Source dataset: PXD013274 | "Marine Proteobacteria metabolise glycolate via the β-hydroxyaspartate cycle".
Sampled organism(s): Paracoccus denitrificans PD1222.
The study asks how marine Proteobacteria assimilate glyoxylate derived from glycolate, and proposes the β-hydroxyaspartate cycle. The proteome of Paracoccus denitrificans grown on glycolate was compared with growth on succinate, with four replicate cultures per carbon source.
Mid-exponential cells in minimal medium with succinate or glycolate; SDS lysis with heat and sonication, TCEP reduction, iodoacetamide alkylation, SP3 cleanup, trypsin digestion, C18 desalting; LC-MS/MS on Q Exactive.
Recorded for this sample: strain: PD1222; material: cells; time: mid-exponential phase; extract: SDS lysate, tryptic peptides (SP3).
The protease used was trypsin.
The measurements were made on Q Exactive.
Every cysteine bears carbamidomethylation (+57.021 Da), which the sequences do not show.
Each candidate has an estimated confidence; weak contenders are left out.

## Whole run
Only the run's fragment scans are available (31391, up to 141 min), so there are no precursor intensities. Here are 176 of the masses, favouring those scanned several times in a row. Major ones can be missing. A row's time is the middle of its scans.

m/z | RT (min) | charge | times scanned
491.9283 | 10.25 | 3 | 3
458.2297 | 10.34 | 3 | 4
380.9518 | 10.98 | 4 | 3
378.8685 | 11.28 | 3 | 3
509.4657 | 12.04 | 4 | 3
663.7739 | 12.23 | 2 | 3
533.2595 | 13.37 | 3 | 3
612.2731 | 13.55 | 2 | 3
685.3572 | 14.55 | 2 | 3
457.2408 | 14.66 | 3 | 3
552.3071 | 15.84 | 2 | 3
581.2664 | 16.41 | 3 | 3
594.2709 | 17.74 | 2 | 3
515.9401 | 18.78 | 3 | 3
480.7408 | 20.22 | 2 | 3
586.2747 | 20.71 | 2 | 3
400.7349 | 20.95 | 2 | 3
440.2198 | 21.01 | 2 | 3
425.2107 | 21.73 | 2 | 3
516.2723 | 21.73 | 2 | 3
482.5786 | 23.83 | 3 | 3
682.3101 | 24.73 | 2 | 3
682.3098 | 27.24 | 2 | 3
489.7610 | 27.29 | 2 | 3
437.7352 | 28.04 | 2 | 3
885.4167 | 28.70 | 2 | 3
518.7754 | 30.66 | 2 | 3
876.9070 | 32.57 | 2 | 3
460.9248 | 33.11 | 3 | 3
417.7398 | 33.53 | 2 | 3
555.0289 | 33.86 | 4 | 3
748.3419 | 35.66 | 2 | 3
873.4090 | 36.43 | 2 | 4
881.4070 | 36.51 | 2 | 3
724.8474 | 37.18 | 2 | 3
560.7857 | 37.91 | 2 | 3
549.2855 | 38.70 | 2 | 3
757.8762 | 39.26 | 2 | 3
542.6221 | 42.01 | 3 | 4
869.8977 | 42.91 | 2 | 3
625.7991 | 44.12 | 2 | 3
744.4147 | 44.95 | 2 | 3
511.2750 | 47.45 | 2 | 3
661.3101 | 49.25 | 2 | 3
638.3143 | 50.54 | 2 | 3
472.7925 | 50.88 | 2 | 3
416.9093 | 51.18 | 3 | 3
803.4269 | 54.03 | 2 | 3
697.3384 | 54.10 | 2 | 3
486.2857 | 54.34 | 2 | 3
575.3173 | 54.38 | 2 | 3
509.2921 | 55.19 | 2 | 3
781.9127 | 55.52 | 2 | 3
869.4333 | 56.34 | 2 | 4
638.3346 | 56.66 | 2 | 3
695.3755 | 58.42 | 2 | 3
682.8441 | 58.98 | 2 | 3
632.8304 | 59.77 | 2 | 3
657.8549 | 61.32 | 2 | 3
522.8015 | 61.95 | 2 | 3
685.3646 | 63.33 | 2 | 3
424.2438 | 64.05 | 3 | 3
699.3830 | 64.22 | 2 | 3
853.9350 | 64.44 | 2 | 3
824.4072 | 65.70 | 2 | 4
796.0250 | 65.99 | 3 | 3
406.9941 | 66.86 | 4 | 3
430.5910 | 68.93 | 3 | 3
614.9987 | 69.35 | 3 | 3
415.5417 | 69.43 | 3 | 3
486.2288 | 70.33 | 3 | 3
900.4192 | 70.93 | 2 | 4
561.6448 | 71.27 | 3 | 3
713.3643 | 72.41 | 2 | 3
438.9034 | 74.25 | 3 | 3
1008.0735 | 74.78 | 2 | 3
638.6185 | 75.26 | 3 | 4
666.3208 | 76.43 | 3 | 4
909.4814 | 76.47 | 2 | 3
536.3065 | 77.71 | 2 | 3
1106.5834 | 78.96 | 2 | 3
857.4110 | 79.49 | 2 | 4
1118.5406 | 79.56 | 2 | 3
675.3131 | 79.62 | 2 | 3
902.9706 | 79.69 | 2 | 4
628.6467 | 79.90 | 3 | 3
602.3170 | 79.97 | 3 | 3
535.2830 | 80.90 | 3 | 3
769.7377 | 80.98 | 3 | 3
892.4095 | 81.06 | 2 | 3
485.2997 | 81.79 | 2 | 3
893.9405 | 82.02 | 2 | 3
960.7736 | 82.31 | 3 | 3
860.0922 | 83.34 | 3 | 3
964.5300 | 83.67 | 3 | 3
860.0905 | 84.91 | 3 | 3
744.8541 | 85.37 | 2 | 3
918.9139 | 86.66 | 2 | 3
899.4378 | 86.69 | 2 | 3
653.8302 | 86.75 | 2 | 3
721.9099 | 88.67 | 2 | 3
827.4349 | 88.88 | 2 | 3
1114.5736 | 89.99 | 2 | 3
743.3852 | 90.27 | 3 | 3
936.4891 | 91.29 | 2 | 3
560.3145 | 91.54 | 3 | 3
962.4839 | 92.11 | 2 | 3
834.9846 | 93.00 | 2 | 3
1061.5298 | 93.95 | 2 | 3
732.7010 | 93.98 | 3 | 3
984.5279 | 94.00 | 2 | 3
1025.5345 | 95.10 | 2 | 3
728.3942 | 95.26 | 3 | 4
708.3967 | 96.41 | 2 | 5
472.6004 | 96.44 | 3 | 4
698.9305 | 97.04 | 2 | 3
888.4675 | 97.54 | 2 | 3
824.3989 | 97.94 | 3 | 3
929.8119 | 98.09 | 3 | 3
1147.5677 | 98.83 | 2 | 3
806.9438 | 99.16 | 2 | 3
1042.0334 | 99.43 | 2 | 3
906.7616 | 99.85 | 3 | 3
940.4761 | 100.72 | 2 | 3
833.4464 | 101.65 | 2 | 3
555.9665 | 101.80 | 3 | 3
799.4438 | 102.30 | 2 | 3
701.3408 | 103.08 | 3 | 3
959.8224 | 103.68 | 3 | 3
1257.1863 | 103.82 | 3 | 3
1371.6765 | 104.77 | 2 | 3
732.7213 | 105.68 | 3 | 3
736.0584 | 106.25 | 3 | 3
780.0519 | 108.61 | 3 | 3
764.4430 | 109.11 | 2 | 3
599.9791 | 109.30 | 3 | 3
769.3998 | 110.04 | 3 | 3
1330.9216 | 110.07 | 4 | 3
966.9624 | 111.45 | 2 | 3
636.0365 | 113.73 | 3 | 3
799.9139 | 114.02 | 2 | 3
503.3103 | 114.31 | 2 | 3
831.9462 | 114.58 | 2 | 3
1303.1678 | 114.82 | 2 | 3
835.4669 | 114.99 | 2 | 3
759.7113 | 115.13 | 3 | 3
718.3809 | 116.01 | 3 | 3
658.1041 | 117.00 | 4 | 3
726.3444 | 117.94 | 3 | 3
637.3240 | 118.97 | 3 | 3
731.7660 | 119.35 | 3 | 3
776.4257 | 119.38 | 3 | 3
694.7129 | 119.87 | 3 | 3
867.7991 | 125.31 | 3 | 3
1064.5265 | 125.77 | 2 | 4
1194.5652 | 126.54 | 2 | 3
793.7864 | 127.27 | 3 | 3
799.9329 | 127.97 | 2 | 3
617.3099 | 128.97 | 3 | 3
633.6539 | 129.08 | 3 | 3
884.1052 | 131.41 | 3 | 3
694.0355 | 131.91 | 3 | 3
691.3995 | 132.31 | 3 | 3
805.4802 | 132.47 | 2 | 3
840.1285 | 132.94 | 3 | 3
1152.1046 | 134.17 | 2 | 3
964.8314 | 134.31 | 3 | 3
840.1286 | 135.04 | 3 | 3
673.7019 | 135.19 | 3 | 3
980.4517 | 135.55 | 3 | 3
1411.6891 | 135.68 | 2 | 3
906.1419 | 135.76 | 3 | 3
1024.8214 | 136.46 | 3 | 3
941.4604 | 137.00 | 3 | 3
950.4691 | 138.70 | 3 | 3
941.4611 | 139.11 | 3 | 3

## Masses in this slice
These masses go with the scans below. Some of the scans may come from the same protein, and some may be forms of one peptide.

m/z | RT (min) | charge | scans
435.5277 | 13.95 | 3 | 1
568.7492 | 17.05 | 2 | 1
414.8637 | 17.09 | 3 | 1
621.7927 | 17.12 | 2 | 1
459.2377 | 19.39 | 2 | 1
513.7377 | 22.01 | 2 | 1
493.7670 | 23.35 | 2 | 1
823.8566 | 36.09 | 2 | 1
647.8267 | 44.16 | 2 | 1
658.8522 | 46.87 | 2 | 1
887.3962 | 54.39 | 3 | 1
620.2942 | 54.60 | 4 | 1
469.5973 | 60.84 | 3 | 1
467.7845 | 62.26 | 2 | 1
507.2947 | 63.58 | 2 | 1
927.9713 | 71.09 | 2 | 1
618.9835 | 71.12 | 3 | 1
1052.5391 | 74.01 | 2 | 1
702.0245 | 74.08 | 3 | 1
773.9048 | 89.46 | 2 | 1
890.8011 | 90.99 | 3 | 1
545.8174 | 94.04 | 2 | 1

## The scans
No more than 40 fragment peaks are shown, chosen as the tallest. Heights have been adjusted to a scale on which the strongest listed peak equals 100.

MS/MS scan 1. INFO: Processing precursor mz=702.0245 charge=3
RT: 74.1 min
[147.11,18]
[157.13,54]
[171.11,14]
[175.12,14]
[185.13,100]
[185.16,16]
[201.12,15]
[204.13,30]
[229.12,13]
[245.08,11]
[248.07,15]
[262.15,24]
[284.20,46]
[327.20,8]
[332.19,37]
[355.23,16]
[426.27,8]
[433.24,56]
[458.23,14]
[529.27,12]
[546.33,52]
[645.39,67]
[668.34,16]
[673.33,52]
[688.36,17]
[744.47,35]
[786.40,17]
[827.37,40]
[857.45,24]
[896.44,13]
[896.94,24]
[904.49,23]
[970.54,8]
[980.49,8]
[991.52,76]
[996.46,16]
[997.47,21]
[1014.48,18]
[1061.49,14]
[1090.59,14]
Peak assignments: y1 (147.11); a2 (157.13); int. VA (171.11); b2 (185.13); int. TV (201.12); y2 (204.13); int. DE (245.08); int. SC (248.07); b3 (284.20); y4 (332.19); b4 (355.23); b5 (426.27); y5 (433.24); y6 (546.33); y7 (645.39); y8 (744.47); y9 (904.49); y10 (991.52); b10-H2O (996.46); b10 (1014.48); y11 (1090.59)
Proposed peptide: ALVAADEDQTVSCVVLTGAGK [near certain, 99%]
From: Enoyl-CoA hydratase (Pden_3213, A1B700)

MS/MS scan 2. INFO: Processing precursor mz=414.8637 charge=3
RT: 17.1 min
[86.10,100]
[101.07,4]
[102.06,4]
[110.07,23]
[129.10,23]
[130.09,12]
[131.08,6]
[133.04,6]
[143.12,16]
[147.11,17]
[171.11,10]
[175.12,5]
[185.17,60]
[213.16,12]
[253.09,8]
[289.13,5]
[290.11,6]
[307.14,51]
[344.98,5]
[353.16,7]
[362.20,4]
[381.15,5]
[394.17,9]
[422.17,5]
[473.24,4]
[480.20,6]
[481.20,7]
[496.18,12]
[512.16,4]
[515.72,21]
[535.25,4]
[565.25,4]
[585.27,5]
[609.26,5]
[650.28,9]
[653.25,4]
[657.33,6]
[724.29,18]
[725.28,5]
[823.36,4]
Peak assignments: immonium L/I (86.10); immonium H (110.07); y1-H2O (129.10); y1-NH3 (130.09); immonium C(cam) (133.04); int. VA-CO (143.12); y1 (147.11); int. VA (171.11); a2 (185.17); b2 (213.16); int. DH (253.09); y2-H2O (289.13); y2-NH3 (290.11); y2 (307.14); int. AGDH (381.15); y6 2+ (394.17); y3 (422.17); y8 2+ (480.20); int. DHDI (481.20); y9 2+ (515.72); y4 (535.25); y10 2+ (565.25); y5 (650.28)
Proposed peptide: LVAGDHDIDCK [near certain, 99%]
From: Alkylphosphonate utilization operon protein PhnA (Pden_4739, A1BBA6)

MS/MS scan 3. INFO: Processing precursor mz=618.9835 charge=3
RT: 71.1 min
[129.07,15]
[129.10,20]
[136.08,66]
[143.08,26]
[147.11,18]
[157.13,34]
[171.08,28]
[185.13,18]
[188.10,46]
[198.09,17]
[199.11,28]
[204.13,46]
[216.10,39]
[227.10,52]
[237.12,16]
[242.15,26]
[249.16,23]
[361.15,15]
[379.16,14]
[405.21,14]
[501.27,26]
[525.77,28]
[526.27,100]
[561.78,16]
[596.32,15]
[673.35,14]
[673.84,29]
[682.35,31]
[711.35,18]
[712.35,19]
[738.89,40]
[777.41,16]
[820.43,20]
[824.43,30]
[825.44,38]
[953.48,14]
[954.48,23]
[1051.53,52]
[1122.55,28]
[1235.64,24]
Peak assignments: y1-H2O (129.10); immonium Y (136.08); y1 (147.11); int. LA-CO (157.13); int. LA (185.13); a2 (188.10); b2-H2O (198.09); y2 (204.13); b2 (216.10); int. LQ (242.15); b3-H2O (361.15); b3 (379.16); int. YLQ (405.21); y10 2+ (561.78); y12-H2O 2+ (673.35); y12-NH3 2+ (673.84); y12 2+ (682.35); y13 2+ (738.89); y14 2+ (820.43); y9 (1051.53); y10 (1122.55); y11 (1235.64)
Proposed peptide: NTYLQLANSDRDFLGK [near certain, 99%]
From: Bax inhibitor-1/YccA family protein (Pden_1390, A1B1U7)

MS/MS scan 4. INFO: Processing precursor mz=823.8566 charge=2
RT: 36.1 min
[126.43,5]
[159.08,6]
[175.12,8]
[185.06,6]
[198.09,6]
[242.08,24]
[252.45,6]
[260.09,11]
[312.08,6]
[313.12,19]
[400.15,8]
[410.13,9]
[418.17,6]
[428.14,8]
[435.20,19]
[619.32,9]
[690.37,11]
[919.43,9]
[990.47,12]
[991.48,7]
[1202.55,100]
Peak assignments: int. SA (159.08); y1 (175.12); b3-H2O (242.08); b3 (260.09); b4-H2O (313.12); y3-NH3 (418.17); b5-NH3 (428.14); y3 (435.20); y5 (619.32); y6 (690.37); y8 (919.43); y9 (990.47); y11 (1202.55)
Proposed peptide: DGSANPDANDAALMER [near certain, 99%]
From: Deferrochelatase (Pden_1735, A1B2T8)

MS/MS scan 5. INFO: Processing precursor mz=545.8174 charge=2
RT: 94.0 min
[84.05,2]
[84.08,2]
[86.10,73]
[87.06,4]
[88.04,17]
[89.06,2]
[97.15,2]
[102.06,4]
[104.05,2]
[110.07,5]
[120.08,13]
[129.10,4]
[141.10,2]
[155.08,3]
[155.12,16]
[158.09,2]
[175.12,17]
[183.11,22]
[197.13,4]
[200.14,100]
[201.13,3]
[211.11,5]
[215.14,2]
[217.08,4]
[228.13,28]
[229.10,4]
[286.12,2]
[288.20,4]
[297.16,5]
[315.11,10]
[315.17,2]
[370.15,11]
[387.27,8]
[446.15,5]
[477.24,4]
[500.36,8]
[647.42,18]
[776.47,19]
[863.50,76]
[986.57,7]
Peak assignments: immonium E-H2O (84.05); immonium L/I (86.10); a1 (87.06); immonium E (102.06); immonium F (120.08); y1-NH3 (158.09); y1 (175.12); int. LS-H2O (183.11); a2 (200.14); int. LS (201.13); b2-NH3 (211.11); int. SE (217.08); b2 (228.13); y2 (288.20); b3-H2O (297.16); b3 (315.17); y3 (387.27); int. LSEF (477.24); y4 (500.36); y5 (647.42); y6 (776.47); y7 (863.50)
Proposed peptide: NLSEFLVLR [near certain, 99%]
From: Deferrochelatase (Pden_1735, A1B2T8)

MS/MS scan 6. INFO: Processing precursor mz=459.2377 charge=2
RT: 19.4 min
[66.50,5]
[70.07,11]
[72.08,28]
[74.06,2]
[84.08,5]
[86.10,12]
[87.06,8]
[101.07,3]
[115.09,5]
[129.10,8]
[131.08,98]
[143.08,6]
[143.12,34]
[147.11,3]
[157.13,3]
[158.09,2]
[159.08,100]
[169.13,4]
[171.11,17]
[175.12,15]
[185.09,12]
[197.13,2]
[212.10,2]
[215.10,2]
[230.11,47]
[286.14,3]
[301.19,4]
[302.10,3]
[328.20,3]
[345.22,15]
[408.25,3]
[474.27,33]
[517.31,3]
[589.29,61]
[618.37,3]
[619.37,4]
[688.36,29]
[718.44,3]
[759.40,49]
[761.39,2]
Peak assignments: immonium V (72.08); immonium L/I (86.10); int. AA-CO (115.09); a2 (131.08); int. AA (143.08); int. AV-CO (143.12); y1-NH3 (158.09); b2 (159.08); int. AV (171.11); y1 (175.12); b3-H2O (212.10); int. VD (215.10); b3 (230.11); int. AVD (286.14); int. DEG (302.10); y3-NH3 (328.20); y3 (345.22); y4 (474.27); y5 (589.29); y6 (688.36); y7 (759.40)
Proposed peptide: SAAVDEGLR [near certain, 99%]
From: Bax inhibitor-1/YccA family protein (Pden_1390, A1B1U7)

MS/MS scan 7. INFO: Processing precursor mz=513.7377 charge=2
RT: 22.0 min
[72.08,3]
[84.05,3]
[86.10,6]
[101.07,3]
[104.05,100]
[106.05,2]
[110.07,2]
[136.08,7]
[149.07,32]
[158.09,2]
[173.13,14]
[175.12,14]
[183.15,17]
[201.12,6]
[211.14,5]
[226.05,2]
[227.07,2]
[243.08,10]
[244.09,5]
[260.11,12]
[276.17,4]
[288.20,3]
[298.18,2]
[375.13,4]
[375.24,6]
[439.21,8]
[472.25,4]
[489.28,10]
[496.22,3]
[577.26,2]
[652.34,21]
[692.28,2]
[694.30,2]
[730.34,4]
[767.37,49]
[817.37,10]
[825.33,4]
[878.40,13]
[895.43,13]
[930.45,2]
Peak assignments: immonium Q-NH3 (84.05); immonium L/I (86.10); immonium Q (101.07); immonium M (104.05); immonium Y (136.08); y1-NH3 (158.09); int. SI-CO (173.13); y1 (175.12); int. SI (201.12); b2-NH3 (243.08); int. QD (244.09); b2 (260.11); y2 (288.20); b3 (375.13); y3 (375.24); y7-H2O 2+ (439.21); y4-NH3 (472.25); y4 (489.28); y5 (652.34); y6 (767.37); y7-NH3 (878.40); y7 (895.43)
Proposed peptide: MQDYNSIR [near certain, 99%]
From: Bax inhibitor-1/YccA family protein (Pden_1390, A1B1U7)

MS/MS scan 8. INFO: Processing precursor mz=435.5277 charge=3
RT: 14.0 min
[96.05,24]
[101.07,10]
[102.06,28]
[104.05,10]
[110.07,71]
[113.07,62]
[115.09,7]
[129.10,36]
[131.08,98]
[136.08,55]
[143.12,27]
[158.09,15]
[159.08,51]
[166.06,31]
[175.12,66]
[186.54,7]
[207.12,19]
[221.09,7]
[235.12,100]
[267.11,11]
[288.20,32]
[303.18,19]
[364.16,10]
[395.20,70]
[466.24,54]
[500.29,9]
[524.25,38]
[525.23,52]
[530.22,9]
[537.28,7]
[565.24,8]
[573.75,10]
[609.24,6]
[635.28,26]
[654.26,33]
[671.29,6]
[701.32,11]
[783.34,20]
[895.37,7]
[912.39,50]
Peak assignments: immonium Q (101.07); immonium E (102.06); immonium M (104.05); immonium H (110.07); a2 (131.08); immonium Y (136.08); y1-NH3 (158.09); b2 (159.08); y1 (175.12); int. PH-CO (207.12); int. GY (221.09); int. PH (235.12); int. HE (267.11); int. PHE (364.16); y3 (395.20); y4 (524.25); y8 2+ (525.23); y9-NH3 2+ (565.24); y9 2+ (573.75); y5-NH3 (635.28); y6 (783.34); y7 (912.39)
Proposed peptide: GTPHEMQEGYR [near certain, 99%]
From: Enoyl-CoA hydratase (Pden_3213, A1B700)

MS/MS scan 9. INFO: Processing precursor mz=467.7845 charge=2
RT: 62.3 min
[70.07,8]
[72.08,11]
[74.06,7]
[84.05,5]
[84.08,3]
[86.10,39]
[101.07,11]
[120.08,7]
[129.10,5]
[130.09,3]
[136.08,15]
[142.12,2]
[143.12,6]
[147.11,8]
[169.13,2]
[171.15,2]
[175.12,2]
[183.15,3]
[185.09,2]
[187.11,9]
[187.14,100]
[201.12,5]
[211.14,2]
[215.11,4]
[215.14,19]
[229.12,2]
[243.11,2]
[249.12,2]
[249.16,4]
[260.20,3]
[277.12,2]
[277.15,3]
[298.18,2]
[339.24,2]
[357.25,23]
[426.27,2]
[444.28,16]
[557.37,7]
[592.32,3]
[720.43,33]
Peak assignments: immonium P (70.07); a1 (74.06); immonium K-NH3 (84.08); immonium L/I (86.10); y1-H2O (129.10); y1-NH3 (130.09); immonium Y (136.08); y1 (147.11); int. PL-CO (183.15); int. SP (185.09); a2 (187.14); int. LS (201.12); int. PL (211.14); b2 (215.14); int. LY-CO (249.16); y2 (260.20); int. LY (277.15); int. LSP (298.18); y3-H2O (339.24); y3 (357.25); y4-H2O (426.27); y4 (444.28); y5 (557.37); y6 (720.43)
Proposed peptide: TLYLSPLK [near certain, 99%]
From: Bax inhibitor-1/YccA family protein (Pden_1390, A1B1U7)

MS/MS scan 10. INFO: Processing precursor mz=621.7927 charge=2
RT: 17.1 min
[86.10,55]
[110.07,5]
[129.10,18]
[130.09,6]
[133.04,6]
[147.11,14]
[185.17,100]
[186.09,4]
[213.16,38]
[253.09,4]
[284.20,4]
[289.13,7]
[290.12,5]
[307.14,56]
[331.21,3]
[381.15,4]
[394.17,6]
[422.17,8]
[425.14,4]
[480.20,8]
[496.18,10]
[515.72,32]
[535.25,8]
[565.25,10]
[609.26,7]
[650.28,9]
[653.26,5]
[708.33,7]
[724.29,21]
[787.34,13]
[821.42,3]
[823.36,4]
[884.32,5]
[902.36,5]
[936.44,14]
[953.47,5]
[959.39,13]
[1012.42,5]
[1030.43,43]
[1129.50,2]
The same neutral mass as scan 2, in a different charge state and at about the same time. The peaks in common include that scan's y2, y3, y4, y5, y6 2+, y8 2+, y9 2+ and y10 2+.
Peak assignments: immonium L/I (86.10); immonium H (110.07); y1-H2O (129.10); y1-NH3 (130.09); immonium C(cam) (133.04); y1 (147.11); a2 (185.17); b2 (213.16); int. DH (253.09); b3 (284.20); y2-H2O (289.13); y2-NH3 (290.12); y2 (307.14); int. AGDH (381.15); y6 2+ (394.17); y3 (422.17); int. GDHD (425.14); y8 2+ (480.20); y9 2+ (515.72); y4 (535.25); y10 2+ (565.25); y5 (650.28); b7 (708.33); y6 (787.34); b8 (821.42); b9 (936.44); y8 (959.39); y9-H2O (1012.42); y9 (1030.43); y10 (1129.50)
Proposed peptide: LVAGDHDIDCK [near certain, 99%]
From: Alkylphosphonate utilization operon protein PhnA (Pden_4739, A1BBA6)

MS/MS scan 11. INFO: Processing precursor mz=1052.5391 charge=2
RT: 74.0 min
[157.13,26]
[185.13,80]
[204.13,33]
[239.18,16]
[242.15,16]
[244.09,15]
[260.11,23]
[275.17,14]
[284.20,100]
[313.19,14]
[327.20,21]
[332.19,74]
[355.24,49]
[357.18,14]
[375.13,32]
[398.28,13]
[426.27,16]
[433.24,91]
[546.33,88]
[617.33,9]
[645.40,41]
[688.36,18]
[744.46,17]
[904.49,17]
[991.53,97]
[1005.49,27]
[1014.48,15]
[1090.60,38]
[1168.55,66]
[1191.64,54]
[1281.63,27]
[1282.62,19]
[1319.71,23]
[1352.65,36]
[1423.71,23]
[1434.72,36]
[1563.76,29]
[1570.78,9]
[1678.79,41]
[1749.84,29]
The same neutral mass as scan 1, in a different charge state and at about the same time. The peaks in common include scan 1's y4, y5, y6, y7, y8, y9, y10 and y11.
Peak assignments: a2 (157.13); b2 (185.13); y2 (204.13); int. VAA (242.15); int. DQ (244.09); int. CV (260.11); y3 (275.17); b3 (284.20); y4 (332.19); b4 (355.24); int. VAAD (357.18); a5 (398.28); b5 (426.27); y5 (433.24); y6 (546.33); y7 (645.40); y8 (744.46); y9 (904.49); y10 (991.53); b10 (1014.48); y11 (1090.60); y12 (1191.64); y13 (1319.71); y14 (1434.72); y15 (1563.76); y16 (1678.79); y17 (1749.84)
Proposed peptide: ALVAADEDQTVSCVVLTGAGK [very likely, 90%]
From: Enoyl-CoA hydratase (Pden_3213, A1B700)

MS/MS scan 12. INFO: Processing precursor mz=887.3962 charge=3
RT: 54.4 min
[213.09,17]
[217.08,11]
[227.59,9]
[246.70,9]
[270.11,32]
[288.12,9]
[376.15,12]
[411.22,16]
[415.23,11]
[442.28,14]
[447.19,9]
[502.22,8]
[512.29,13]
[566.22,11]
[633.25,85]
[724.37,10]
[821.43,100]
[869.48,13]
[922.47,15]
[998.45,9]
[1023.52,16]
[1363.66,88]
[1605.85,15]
Peak assignments: int. PD (213.09); int. SE (217.08); b3-H2O (270.11); b3 (288.12); int. PDY (376.15); y7 2+ (411.22); int. PDYA (447.19); y4 (512.29); b5 (566.22); int. PDYAAD (633.25); y6 (724.37); y7 (821.43); y8 (922.47); y19 2+ (998.45); y9 (1023.52); y13 (1363.66)
Proposed peptide: ASEYDVPDYAADPDGATTPPDSHIR [very likely, 90%]
From: Deferrochelatase (Pden_1735, A1B2T8)

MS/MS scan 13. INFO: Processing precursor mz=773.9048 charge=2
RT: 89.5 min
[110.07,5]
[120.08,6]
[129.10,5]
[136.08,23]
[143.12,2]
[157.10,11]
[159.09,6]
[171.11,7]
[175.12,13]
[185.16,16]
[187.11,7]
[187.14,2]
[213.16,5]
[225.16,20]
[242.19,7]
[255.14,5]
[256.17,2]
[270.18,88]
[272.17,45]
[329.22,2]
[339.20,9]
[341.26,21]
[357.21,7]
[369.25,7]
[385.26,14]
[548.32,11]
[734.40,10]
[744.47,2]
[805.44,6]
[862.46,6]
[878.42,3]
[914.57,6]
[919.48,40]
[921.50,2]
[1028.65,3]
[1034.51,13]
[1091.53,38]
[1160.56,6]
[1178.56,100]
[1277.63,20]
Peak assignments: a2 (129.10); immonium Y (136.08); int. GL-CO (143.12); b2 (157.10); immonium W (159.09); int. GL (171.11); y1 (175.12); int. LV-CO (185.16); int. VS (187.11); int. LV (213.16); a3 (242.19); y2-NH3 (255.14); b3 (270.18); y2 (272.17); a4 (341.26); int. GLVS (357.21); b4 (369.25); y3 (385.26); y4 (548.32); y5 (734.40); y6 (805.44); y7 (862.46); y8 (919.48); y9 (1034.51); y10 (1091.53); y11-H2O (1160.56); y11 (1178.56); y12 (1277.63)
Proposed peptide: VGLVSGDGGAWYLPR [near certain, 99%]
From: Enoyl-CoA hydratase (Pden_3213, A1B700)

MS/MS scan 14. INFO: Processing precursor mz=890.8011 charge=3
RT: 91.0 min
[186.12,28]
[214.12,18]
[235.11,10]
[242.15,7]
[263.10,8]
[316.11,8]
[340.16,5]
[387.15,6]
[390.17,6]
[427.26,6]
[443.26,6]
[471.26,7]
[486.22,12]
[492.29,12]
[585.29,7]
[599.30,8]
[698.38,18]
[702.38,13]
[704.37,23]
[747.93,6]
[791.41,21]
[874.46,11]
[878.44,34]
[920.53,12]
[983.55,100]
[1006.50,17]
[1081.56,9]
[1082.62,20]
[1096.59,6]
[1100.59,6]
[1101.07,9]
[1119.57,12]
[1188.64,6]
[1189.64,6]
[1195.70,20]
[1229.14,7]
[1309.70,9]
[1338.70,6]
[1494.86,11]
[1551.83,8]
Peak assignments: a2 (186.12); b2 (214.12); int. DF-CO (235.11); int. DF (263.10); b4-H2O (340.16); int. SSPD (387.15); int. PYE (390.17); a5 (443.26); b5 (471.26); y4 (492.29); y6 (704.37); y7 (791.41); y8 (878.44); b9 (920.53); y9 (1006.50); y10 (1119.57); y22 2+ (1229.14); b12 (1309.70); b14 (1551.83)
Proposed peptide: NVSGIPRPVPYELELQSSPDFVAR [very likely, 90%]
From: Amino acid/amide ABC transporter membrane protein 2, HAAT family (Pden_3928, A1B900)
Probable second peptide in the scan: VAAEDVLVPGEDVVIVR/2 at m/z 890.50, with b3 (242.15); b5 (486.22); b6 (585.29); b7 (698.38); y9 (983.55); y10 (1082.62); y11 (1195.70)

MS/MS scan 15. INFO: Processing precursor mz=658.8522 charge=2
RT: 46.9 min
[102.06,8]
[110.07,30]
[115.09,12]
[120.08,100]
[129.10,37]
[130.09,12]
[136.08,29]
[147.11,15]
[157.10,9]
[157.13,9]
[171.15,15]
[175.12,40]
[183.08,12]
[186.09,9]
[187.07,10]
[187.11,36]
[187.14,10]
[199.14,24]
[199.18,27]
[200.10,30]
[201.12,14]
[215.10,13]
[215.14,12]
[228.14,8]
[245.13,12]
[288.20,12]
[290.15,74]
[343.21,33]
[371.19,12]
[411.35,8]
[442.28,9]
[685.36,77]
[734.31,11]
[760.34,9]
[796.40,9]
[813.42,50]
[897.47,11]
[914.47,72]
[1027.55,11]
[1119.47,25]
Peak assignments: immonium E (102.06); a2 (115.09); immonium F (120.08); y1 (175.12); int. QG (186.09); int. GE (187.07); int. LT-CO (187.14); int. LT (215.14); b3 (290.15); y3 (343.21); y4 (442.28); y7 (685.36); y8-NH3 (796.40); y8 (813.42); y9 (914.47); y10 (1027.55)
Proposed peptide: AAFLTQGGEVPAR [near certain, 99%]
From: Deferrochelatase (Pden_1735, A1B2T8)

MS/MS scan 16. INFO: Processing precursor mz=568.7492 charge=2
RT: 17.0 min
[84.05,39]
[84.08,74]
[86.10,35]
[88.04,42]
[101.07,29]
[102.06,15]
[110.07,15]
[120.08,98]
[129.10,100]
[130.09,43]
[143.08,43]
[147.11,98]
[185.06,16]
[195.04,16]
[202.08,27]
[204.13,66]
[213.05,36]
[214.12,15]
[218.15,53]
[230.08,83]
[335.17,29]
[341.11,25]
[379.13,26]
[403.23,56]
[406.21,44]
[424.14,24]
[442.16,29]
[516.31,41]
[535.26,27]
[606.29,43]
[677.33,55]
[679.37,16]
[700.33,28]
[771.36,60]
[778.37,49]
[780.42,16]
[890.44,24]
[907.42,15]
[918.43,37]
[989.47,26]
Peak assignments: immonium E-H2O (84.05); immonium K-NH3 (84.08); a1 (88.04); immonium E (102.06); y1-H2O (129.10); y1-NH3 (130.09); int. AA (143.08); y1 (147.11); a2 (202.08); y2 (204.13); b2-NH3 (213.05); b2 (230.08); y3 (335.17); b3-H2O (341.11); y4 (406.21); b4-H2O (442.16); y5 (535.26); y6 (606.29); y7 (677.33); y8 (778.37); y9 (907.42)
Proposed peptide: DNETAAEAMGK [near certain, 99%]
From: Amino acid/amide ABC transporter membrane protein 2, HAAT family (Pden_3928, A1B900)

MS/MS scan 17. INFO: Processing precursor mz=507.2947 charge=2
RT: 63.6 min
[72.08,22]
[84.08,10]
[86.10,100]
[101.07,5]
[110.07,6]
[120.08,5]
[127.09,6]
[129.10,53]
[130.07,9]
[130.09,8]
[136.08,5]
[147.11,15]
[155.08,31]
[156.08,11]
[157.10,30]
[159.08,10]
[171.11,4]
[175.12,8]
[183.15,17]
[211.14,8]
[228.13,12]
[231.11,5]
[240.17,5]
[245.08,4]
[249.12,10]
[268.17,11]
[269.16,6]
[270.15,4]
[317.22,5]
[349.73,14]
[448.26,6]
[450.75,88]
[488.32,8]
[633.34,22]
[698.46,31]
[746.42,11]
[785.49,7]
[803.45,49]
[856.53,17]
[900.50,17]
Peak assignments: immonium K-NH3 (84.08); immonium L/I (86.10); immonium Q (101.07); int. PG-CO (127.09); y1-H2O (129.10); y1-NH3 (130.09); y1 (147.11); int. PG (155.08); int. GI (171.11); a2 (183.15); b2 (211.14); a3 (240.17); b3 (268.17); y3 (317.22); y4 (448.26); y9 2+ (450.75); y6 (633.34); y7 (746.42); y8 (803.45); y9 (900.50)
Proposed peptide: IPGIGQMGLK [near certain, 99%]
From: Alkylphosphonate utilization operon protein PhnA (Pden_4739, A1BBA6)
Probable second peptide in the scan: GVASPLTVIR/2 at m/z 506.81, with b2 (157.10); y1 (175.12); b3 (228.13); y4 (488.32); y6 (698.46); y7 (785.49); y8 (856.53)

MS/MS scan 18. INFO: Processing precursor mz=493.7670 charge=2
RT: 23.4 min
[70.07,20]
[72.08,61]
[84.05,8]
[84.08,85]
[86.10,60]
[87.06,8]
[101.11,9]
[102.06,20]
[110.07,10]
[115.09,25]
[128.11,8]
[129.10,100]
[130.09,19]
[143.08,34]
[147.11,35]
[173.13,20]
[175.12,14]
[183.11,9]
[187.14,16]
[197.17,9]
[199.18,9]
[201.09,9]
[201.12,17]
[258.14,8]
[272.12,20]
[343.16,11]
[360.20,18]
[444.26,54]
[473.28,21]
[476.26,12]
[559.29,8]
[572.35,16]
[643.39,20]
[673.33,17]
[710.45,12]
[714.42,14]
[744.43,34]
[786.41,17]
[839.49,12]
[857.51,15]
Peak assignments: immonium P (70.07); immonium V (72.08); immonium L/I (86.10); immonium N (87.06); a2 (173.13); y1 (175.12); b2-H2O (183.11); b2 (201.12); int. LND (343.16); y4 (444.26); y5 (559.29); y6 (673.33); y7 (786.41)
Proposed peptide: VTLNDPATR [near certain, 99%]
From: Enoyl-CoA hydratase (Pden_3213, A1B700)

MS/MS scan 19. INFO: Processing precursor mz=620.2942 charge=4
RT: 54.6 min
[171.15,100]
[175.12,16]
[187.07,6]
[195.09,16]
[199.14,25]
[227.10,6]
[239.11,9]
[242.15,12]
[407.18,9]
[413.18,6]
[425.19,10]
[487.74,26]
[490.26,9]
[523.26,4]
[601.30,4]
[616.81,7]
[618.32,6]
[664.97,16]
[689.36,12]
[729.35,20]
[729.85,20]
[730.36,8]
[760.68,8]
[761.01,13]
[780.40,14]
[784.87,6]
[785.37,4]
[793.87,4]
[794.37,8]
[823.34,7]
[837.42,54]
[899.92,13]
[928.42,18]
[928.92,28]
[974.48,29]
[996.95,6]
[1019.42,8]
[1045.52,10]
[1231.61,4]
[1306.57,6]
Peak assignments: a2 (171.15); y1 (175.12); int. HG (195.09); b2 (199.14); int. EP (227.10); int. TH (239.11); int. PEW (413.18); int. WTH (425.19); y9 2+ (487.74); y10 2+ (523.26); y18 3+ (664.97); y13 2+ (729.35); y13 2+ isotope (729.85); y20 3+ (760.68); y20 3+ isotope (761.01); y7 (780.40); y14-H2O 2+ (784.87); y14-NH3 2+ (785.37); y14 2+ (793.87); y8 (837.42); y16 2+ (899.92); y17 2+ (928.42); y17 2+ isotope (928.92); y9 (974.48); y18 2+ (996.95); y10 (1045.52); y11 (1231.61)
Proposed peptide: VVWTHGPDEPEWAHGGSYQAVR [near certain, 99%]
From: Deferrochelatase (Pden_1735, A1B2T8)

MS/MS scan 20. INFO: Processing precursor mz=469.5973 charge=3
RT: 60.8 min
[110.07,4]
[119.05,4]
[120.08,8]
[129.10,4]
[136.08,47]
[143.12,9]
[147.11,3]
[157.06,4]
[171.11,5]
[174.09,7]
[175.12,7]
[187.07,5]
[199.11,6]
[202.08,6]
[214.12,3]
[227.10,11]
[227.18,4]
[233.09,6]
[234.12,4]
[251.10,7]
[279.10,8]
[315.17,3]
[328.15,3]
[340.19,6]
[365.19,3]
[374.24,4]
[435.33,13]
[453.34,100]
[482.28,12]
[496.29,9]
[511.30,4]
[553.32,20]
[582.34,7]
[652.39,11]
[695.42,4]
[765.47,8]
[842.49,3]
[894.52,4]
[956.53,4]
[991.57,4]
Peak assignments: immonium H (110.07); a2 (174.09); y1 (175.12); b2 (202.08); b3 (315.17); int. TPE (328.15); int. PEL (340.19); y4 (482.28); y9 2+ (496.29); y5 (553.32); y6 (652.39); y7 (765.47); y8 (894.52); y9 (991.57)
Proposed peptide: NSLTPELVAGLHR [near certain, 99%]
From: Enoyl-CoA hydratase (Pden_3213, A1B700)
Probable second peptide in the scan: YDAVNFIAHGVAK/3 at m/z 468.91, with y1 (147.11); b2 (279.10); y4 (374.24); y5 (511.30); y6 (582.34); y7 (695.42); y8 (842.49); y9 (956.53)

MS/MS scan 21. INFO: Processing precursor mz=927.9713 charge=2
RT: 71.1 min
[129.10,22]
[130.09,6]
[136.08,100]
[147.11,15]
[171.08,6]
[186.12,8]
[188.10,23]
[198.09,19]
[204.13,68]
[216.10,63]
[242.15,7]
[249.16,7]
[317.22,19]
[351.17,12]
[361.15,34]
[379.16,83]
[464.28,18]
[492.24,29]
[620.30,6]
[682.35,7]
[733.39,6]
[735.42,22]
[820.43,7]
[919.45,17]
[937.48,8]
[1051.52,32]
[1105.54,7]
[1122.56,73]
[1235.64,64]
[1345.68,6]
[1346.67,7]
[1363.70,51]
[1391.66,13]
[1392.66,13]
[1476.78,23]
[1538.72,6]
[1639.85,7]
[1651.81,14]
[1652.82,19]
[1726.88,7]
Same neutral mass as scan 3, at another charge and at about the same time. Shared peaks include scan 3's b3, y1, y2, y9, y10, y11, y12 2+ and y14 2+.
Peak assignments: y1-H2O (129.10); y1-NH3 (130.09); immonium Y (136.08); y1 (147.11); y2-H2O (186.12); a2 (188.10); b2-H2O (198.09); y2 (204.13); b2 (216.10); int. LQ (242.15); y3 (317.22); a3 (351.17); b3-H2O (361.15); b3 (379.16); y4 (464.28); b4 (492.24); b5 (620.30); y12 2+ (682.35); b6 (733.39); y6 (735.42); y14 2+ (820.43); prec-NH3 2+ (919.45); y8 (937.48); y9 (1051.52); y10 (1122.56); y11 (1235.64); y12-H2O (1345.68); y12-NH3 (1346.67); y12 (1363.70); b12 (1391.66); b12 isotope (1392.66); y13 (1476.78); b13 (1538.72); y14 (1639.85); b14 (1651.81); b14 isotope (1652.82)
Proposed peptide: NTYLQLANSDRDFLGK [near certain, 99%]
From: Bax inhibitor-1/YccA family protein (Pden_1390, A1B1U7)

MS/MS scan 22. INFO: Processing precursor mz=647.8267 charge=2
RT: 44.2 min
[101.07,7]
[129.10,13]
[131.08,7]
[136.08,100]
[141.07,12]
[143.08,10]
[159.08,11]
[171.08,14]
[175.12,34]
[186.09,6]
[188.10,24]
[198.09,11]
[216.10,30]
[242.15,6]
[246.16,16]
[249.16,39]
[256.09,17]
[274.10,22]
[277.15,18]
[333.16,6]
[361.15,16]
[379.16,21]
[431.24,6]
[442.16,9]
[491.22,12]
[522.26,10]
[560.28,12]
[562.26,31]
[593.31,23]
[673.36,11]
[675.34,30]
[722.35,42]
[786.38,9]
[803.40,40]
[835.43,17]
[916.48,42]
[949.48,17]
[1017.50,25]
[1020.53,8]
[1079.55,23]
Relative to scan 21, this peptide measures about 560.29 Da lighter. Shared peaks include that scan's b2 and b3. Moved by the same mass: scan 21's y9 to 491.22 (y4 here), y10 to 562.26 (y5 here), y11 to 675.34 (y6 here), y12 to 803.40 (y7 here), y13 to 916.48 (y8 here).
Peak assignments: immonium Q (101.07); immonium Y (136.08); y1 (175.12); int. AN (186.09); a2 (188.10); b2-H2O (198.09); b2 (216.10); int. LQ (242.15); int. YL-CO (249.16); int. YL (277.15); b3-H2O (361.15); b3 (379.16); y4 (491.22); y5 (562.26); y6 (675.34); y7-NH3 (786.38); y7 (803.40); y8 (916.48); y9 (1079.55)
Proposed peptide: NTYLQLANSDR [very likely, 90%]
From: Bax inhibitor-1/YccA family protein (Pden_1390, A1B1U7)

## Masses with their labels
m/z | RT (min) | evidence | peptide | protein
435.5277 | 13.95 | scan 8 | GTPHEMQEGYR | Enoyl-CoA hydratase (A1B700)
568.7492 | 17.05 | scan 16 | DNETAAEAMGK | Amino acid/amide ABC transporter membrane protein 2, HAAT family (A1B900)
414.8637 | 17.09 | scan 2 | LVAGDHDIDCK | Alkylphosphonate utilization operon protein PhnA (A1BBA6)
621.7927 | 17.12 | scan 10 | LVAGDHDIDCK | Alkylphosphonate utilization operon protein PhnA (A1BBA6)
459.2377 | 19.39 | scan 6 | SAAVDEGLR | Bax inhibitor-1/YccA family protein (A1B1U7)
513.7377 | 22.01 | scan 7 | MQDYNSIR | Bax inhibitor-1/YccA family protein (A1B1U7)
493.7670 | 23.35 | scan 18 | VTLNDPATR | Enoyl-CoA hydratase (A1B700)
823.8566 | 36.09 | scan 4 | DGSANPDANDAALMER | Deferrochelatase (A1B2T8)
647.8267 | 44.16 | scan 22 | NTYLQLANSDR | Bax inhibitor-1/YccA family protein (A1B1U7)
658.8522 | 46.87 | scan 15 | AAFLTQGGEVPAR | Deferrochelatase (A1B2T8)
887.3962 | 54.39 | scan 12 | ASEYDVPDYAADPDGATTPPDSHIR | Deferrochelatase (A1B2T8)
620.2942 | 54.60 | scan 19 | VVWTHGPDEPEWAHGGSYQAVR | Deferrochelatase (A1B2T8)
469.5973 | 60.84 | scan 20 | NSLTPELVAGLHR | Enoyl-CoA hydratase (A1B700)
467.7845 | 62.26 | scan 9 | TLYLSPLK | Bax inhibitor-1/YccA family protein (A1B1U7)
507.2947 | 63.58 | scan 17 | IPGIGQMGLK | Alkylphosphonate utilization operon protein PhnA (A1BBA6)
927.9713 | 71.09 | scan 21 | NTYLQLANSDRDFLGK | Bax inhibitor-1/YccA family protein (A1B1U7)
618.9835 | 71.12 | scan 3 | NTYLQLANSDRDFLGK | Bax inhibitor-1/YccA family protein (A1B1U7)
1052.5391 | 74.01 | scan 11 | ALVAADEDQTVSCVVLTGAGK | Enoyl-CoA hydratase (A1B700)
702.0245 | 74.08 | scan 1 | ALVAADEDQTVSCVVLTGAGK | Enoyl-CoA hydratase (A1B700)
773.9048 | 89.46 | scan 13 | VGLVSGDGGAWYLPR | Enoyl-CoA hydratase (A1B700)
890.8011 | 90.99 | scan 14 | NVSGIPRPVPYELELQSSPDFVAR | Amino acid/amide ABC transporter membrane protein 2, HAAT family (A1B900)
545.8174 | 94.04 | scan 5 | NLSEFLVLR | Deferrochelatase (A1B2T8)

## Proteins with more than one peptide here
- Scans 1, 8, 11, 13, 18 and 20: 5 peptides of Enoyl-CoA hydratase (Pden_3213, A1B700). These scans cover residues 17-59, 80-90 and 144-158 of its 267 residues.
- Scans 2, 10 and 17: 2 peptides of Alkylphosphonate utilization operon protein PhnA (Pden_4739, A1BBA6). These scans cover residues 85-105 of its 114 residues.
- Scans 3, 6, 7, 9, 21 and 22: 5 peptides of Bax inhibitor-1/YccA family protein (Pden_1390, A1B1U7). These scans cover residues 1-8, 16-24, 74-81 and 213-228 of its 256 residues.
- Scans 4, 5, 12, 15 and 19: 5 peptides of Deferrochelatase (Pden_1735, A1B2T8). These scans cover residues 105-117, 205-213, 242-279 and 315-339 of its 434 residues.
- Scans 14 and 16: 2 peptides of Amino acid/amide ABC transporter membrane protein 2, HAAT family (Pden_3928, A1B900). These scans cover residues 232-255 and 307-317 of its 446 residues.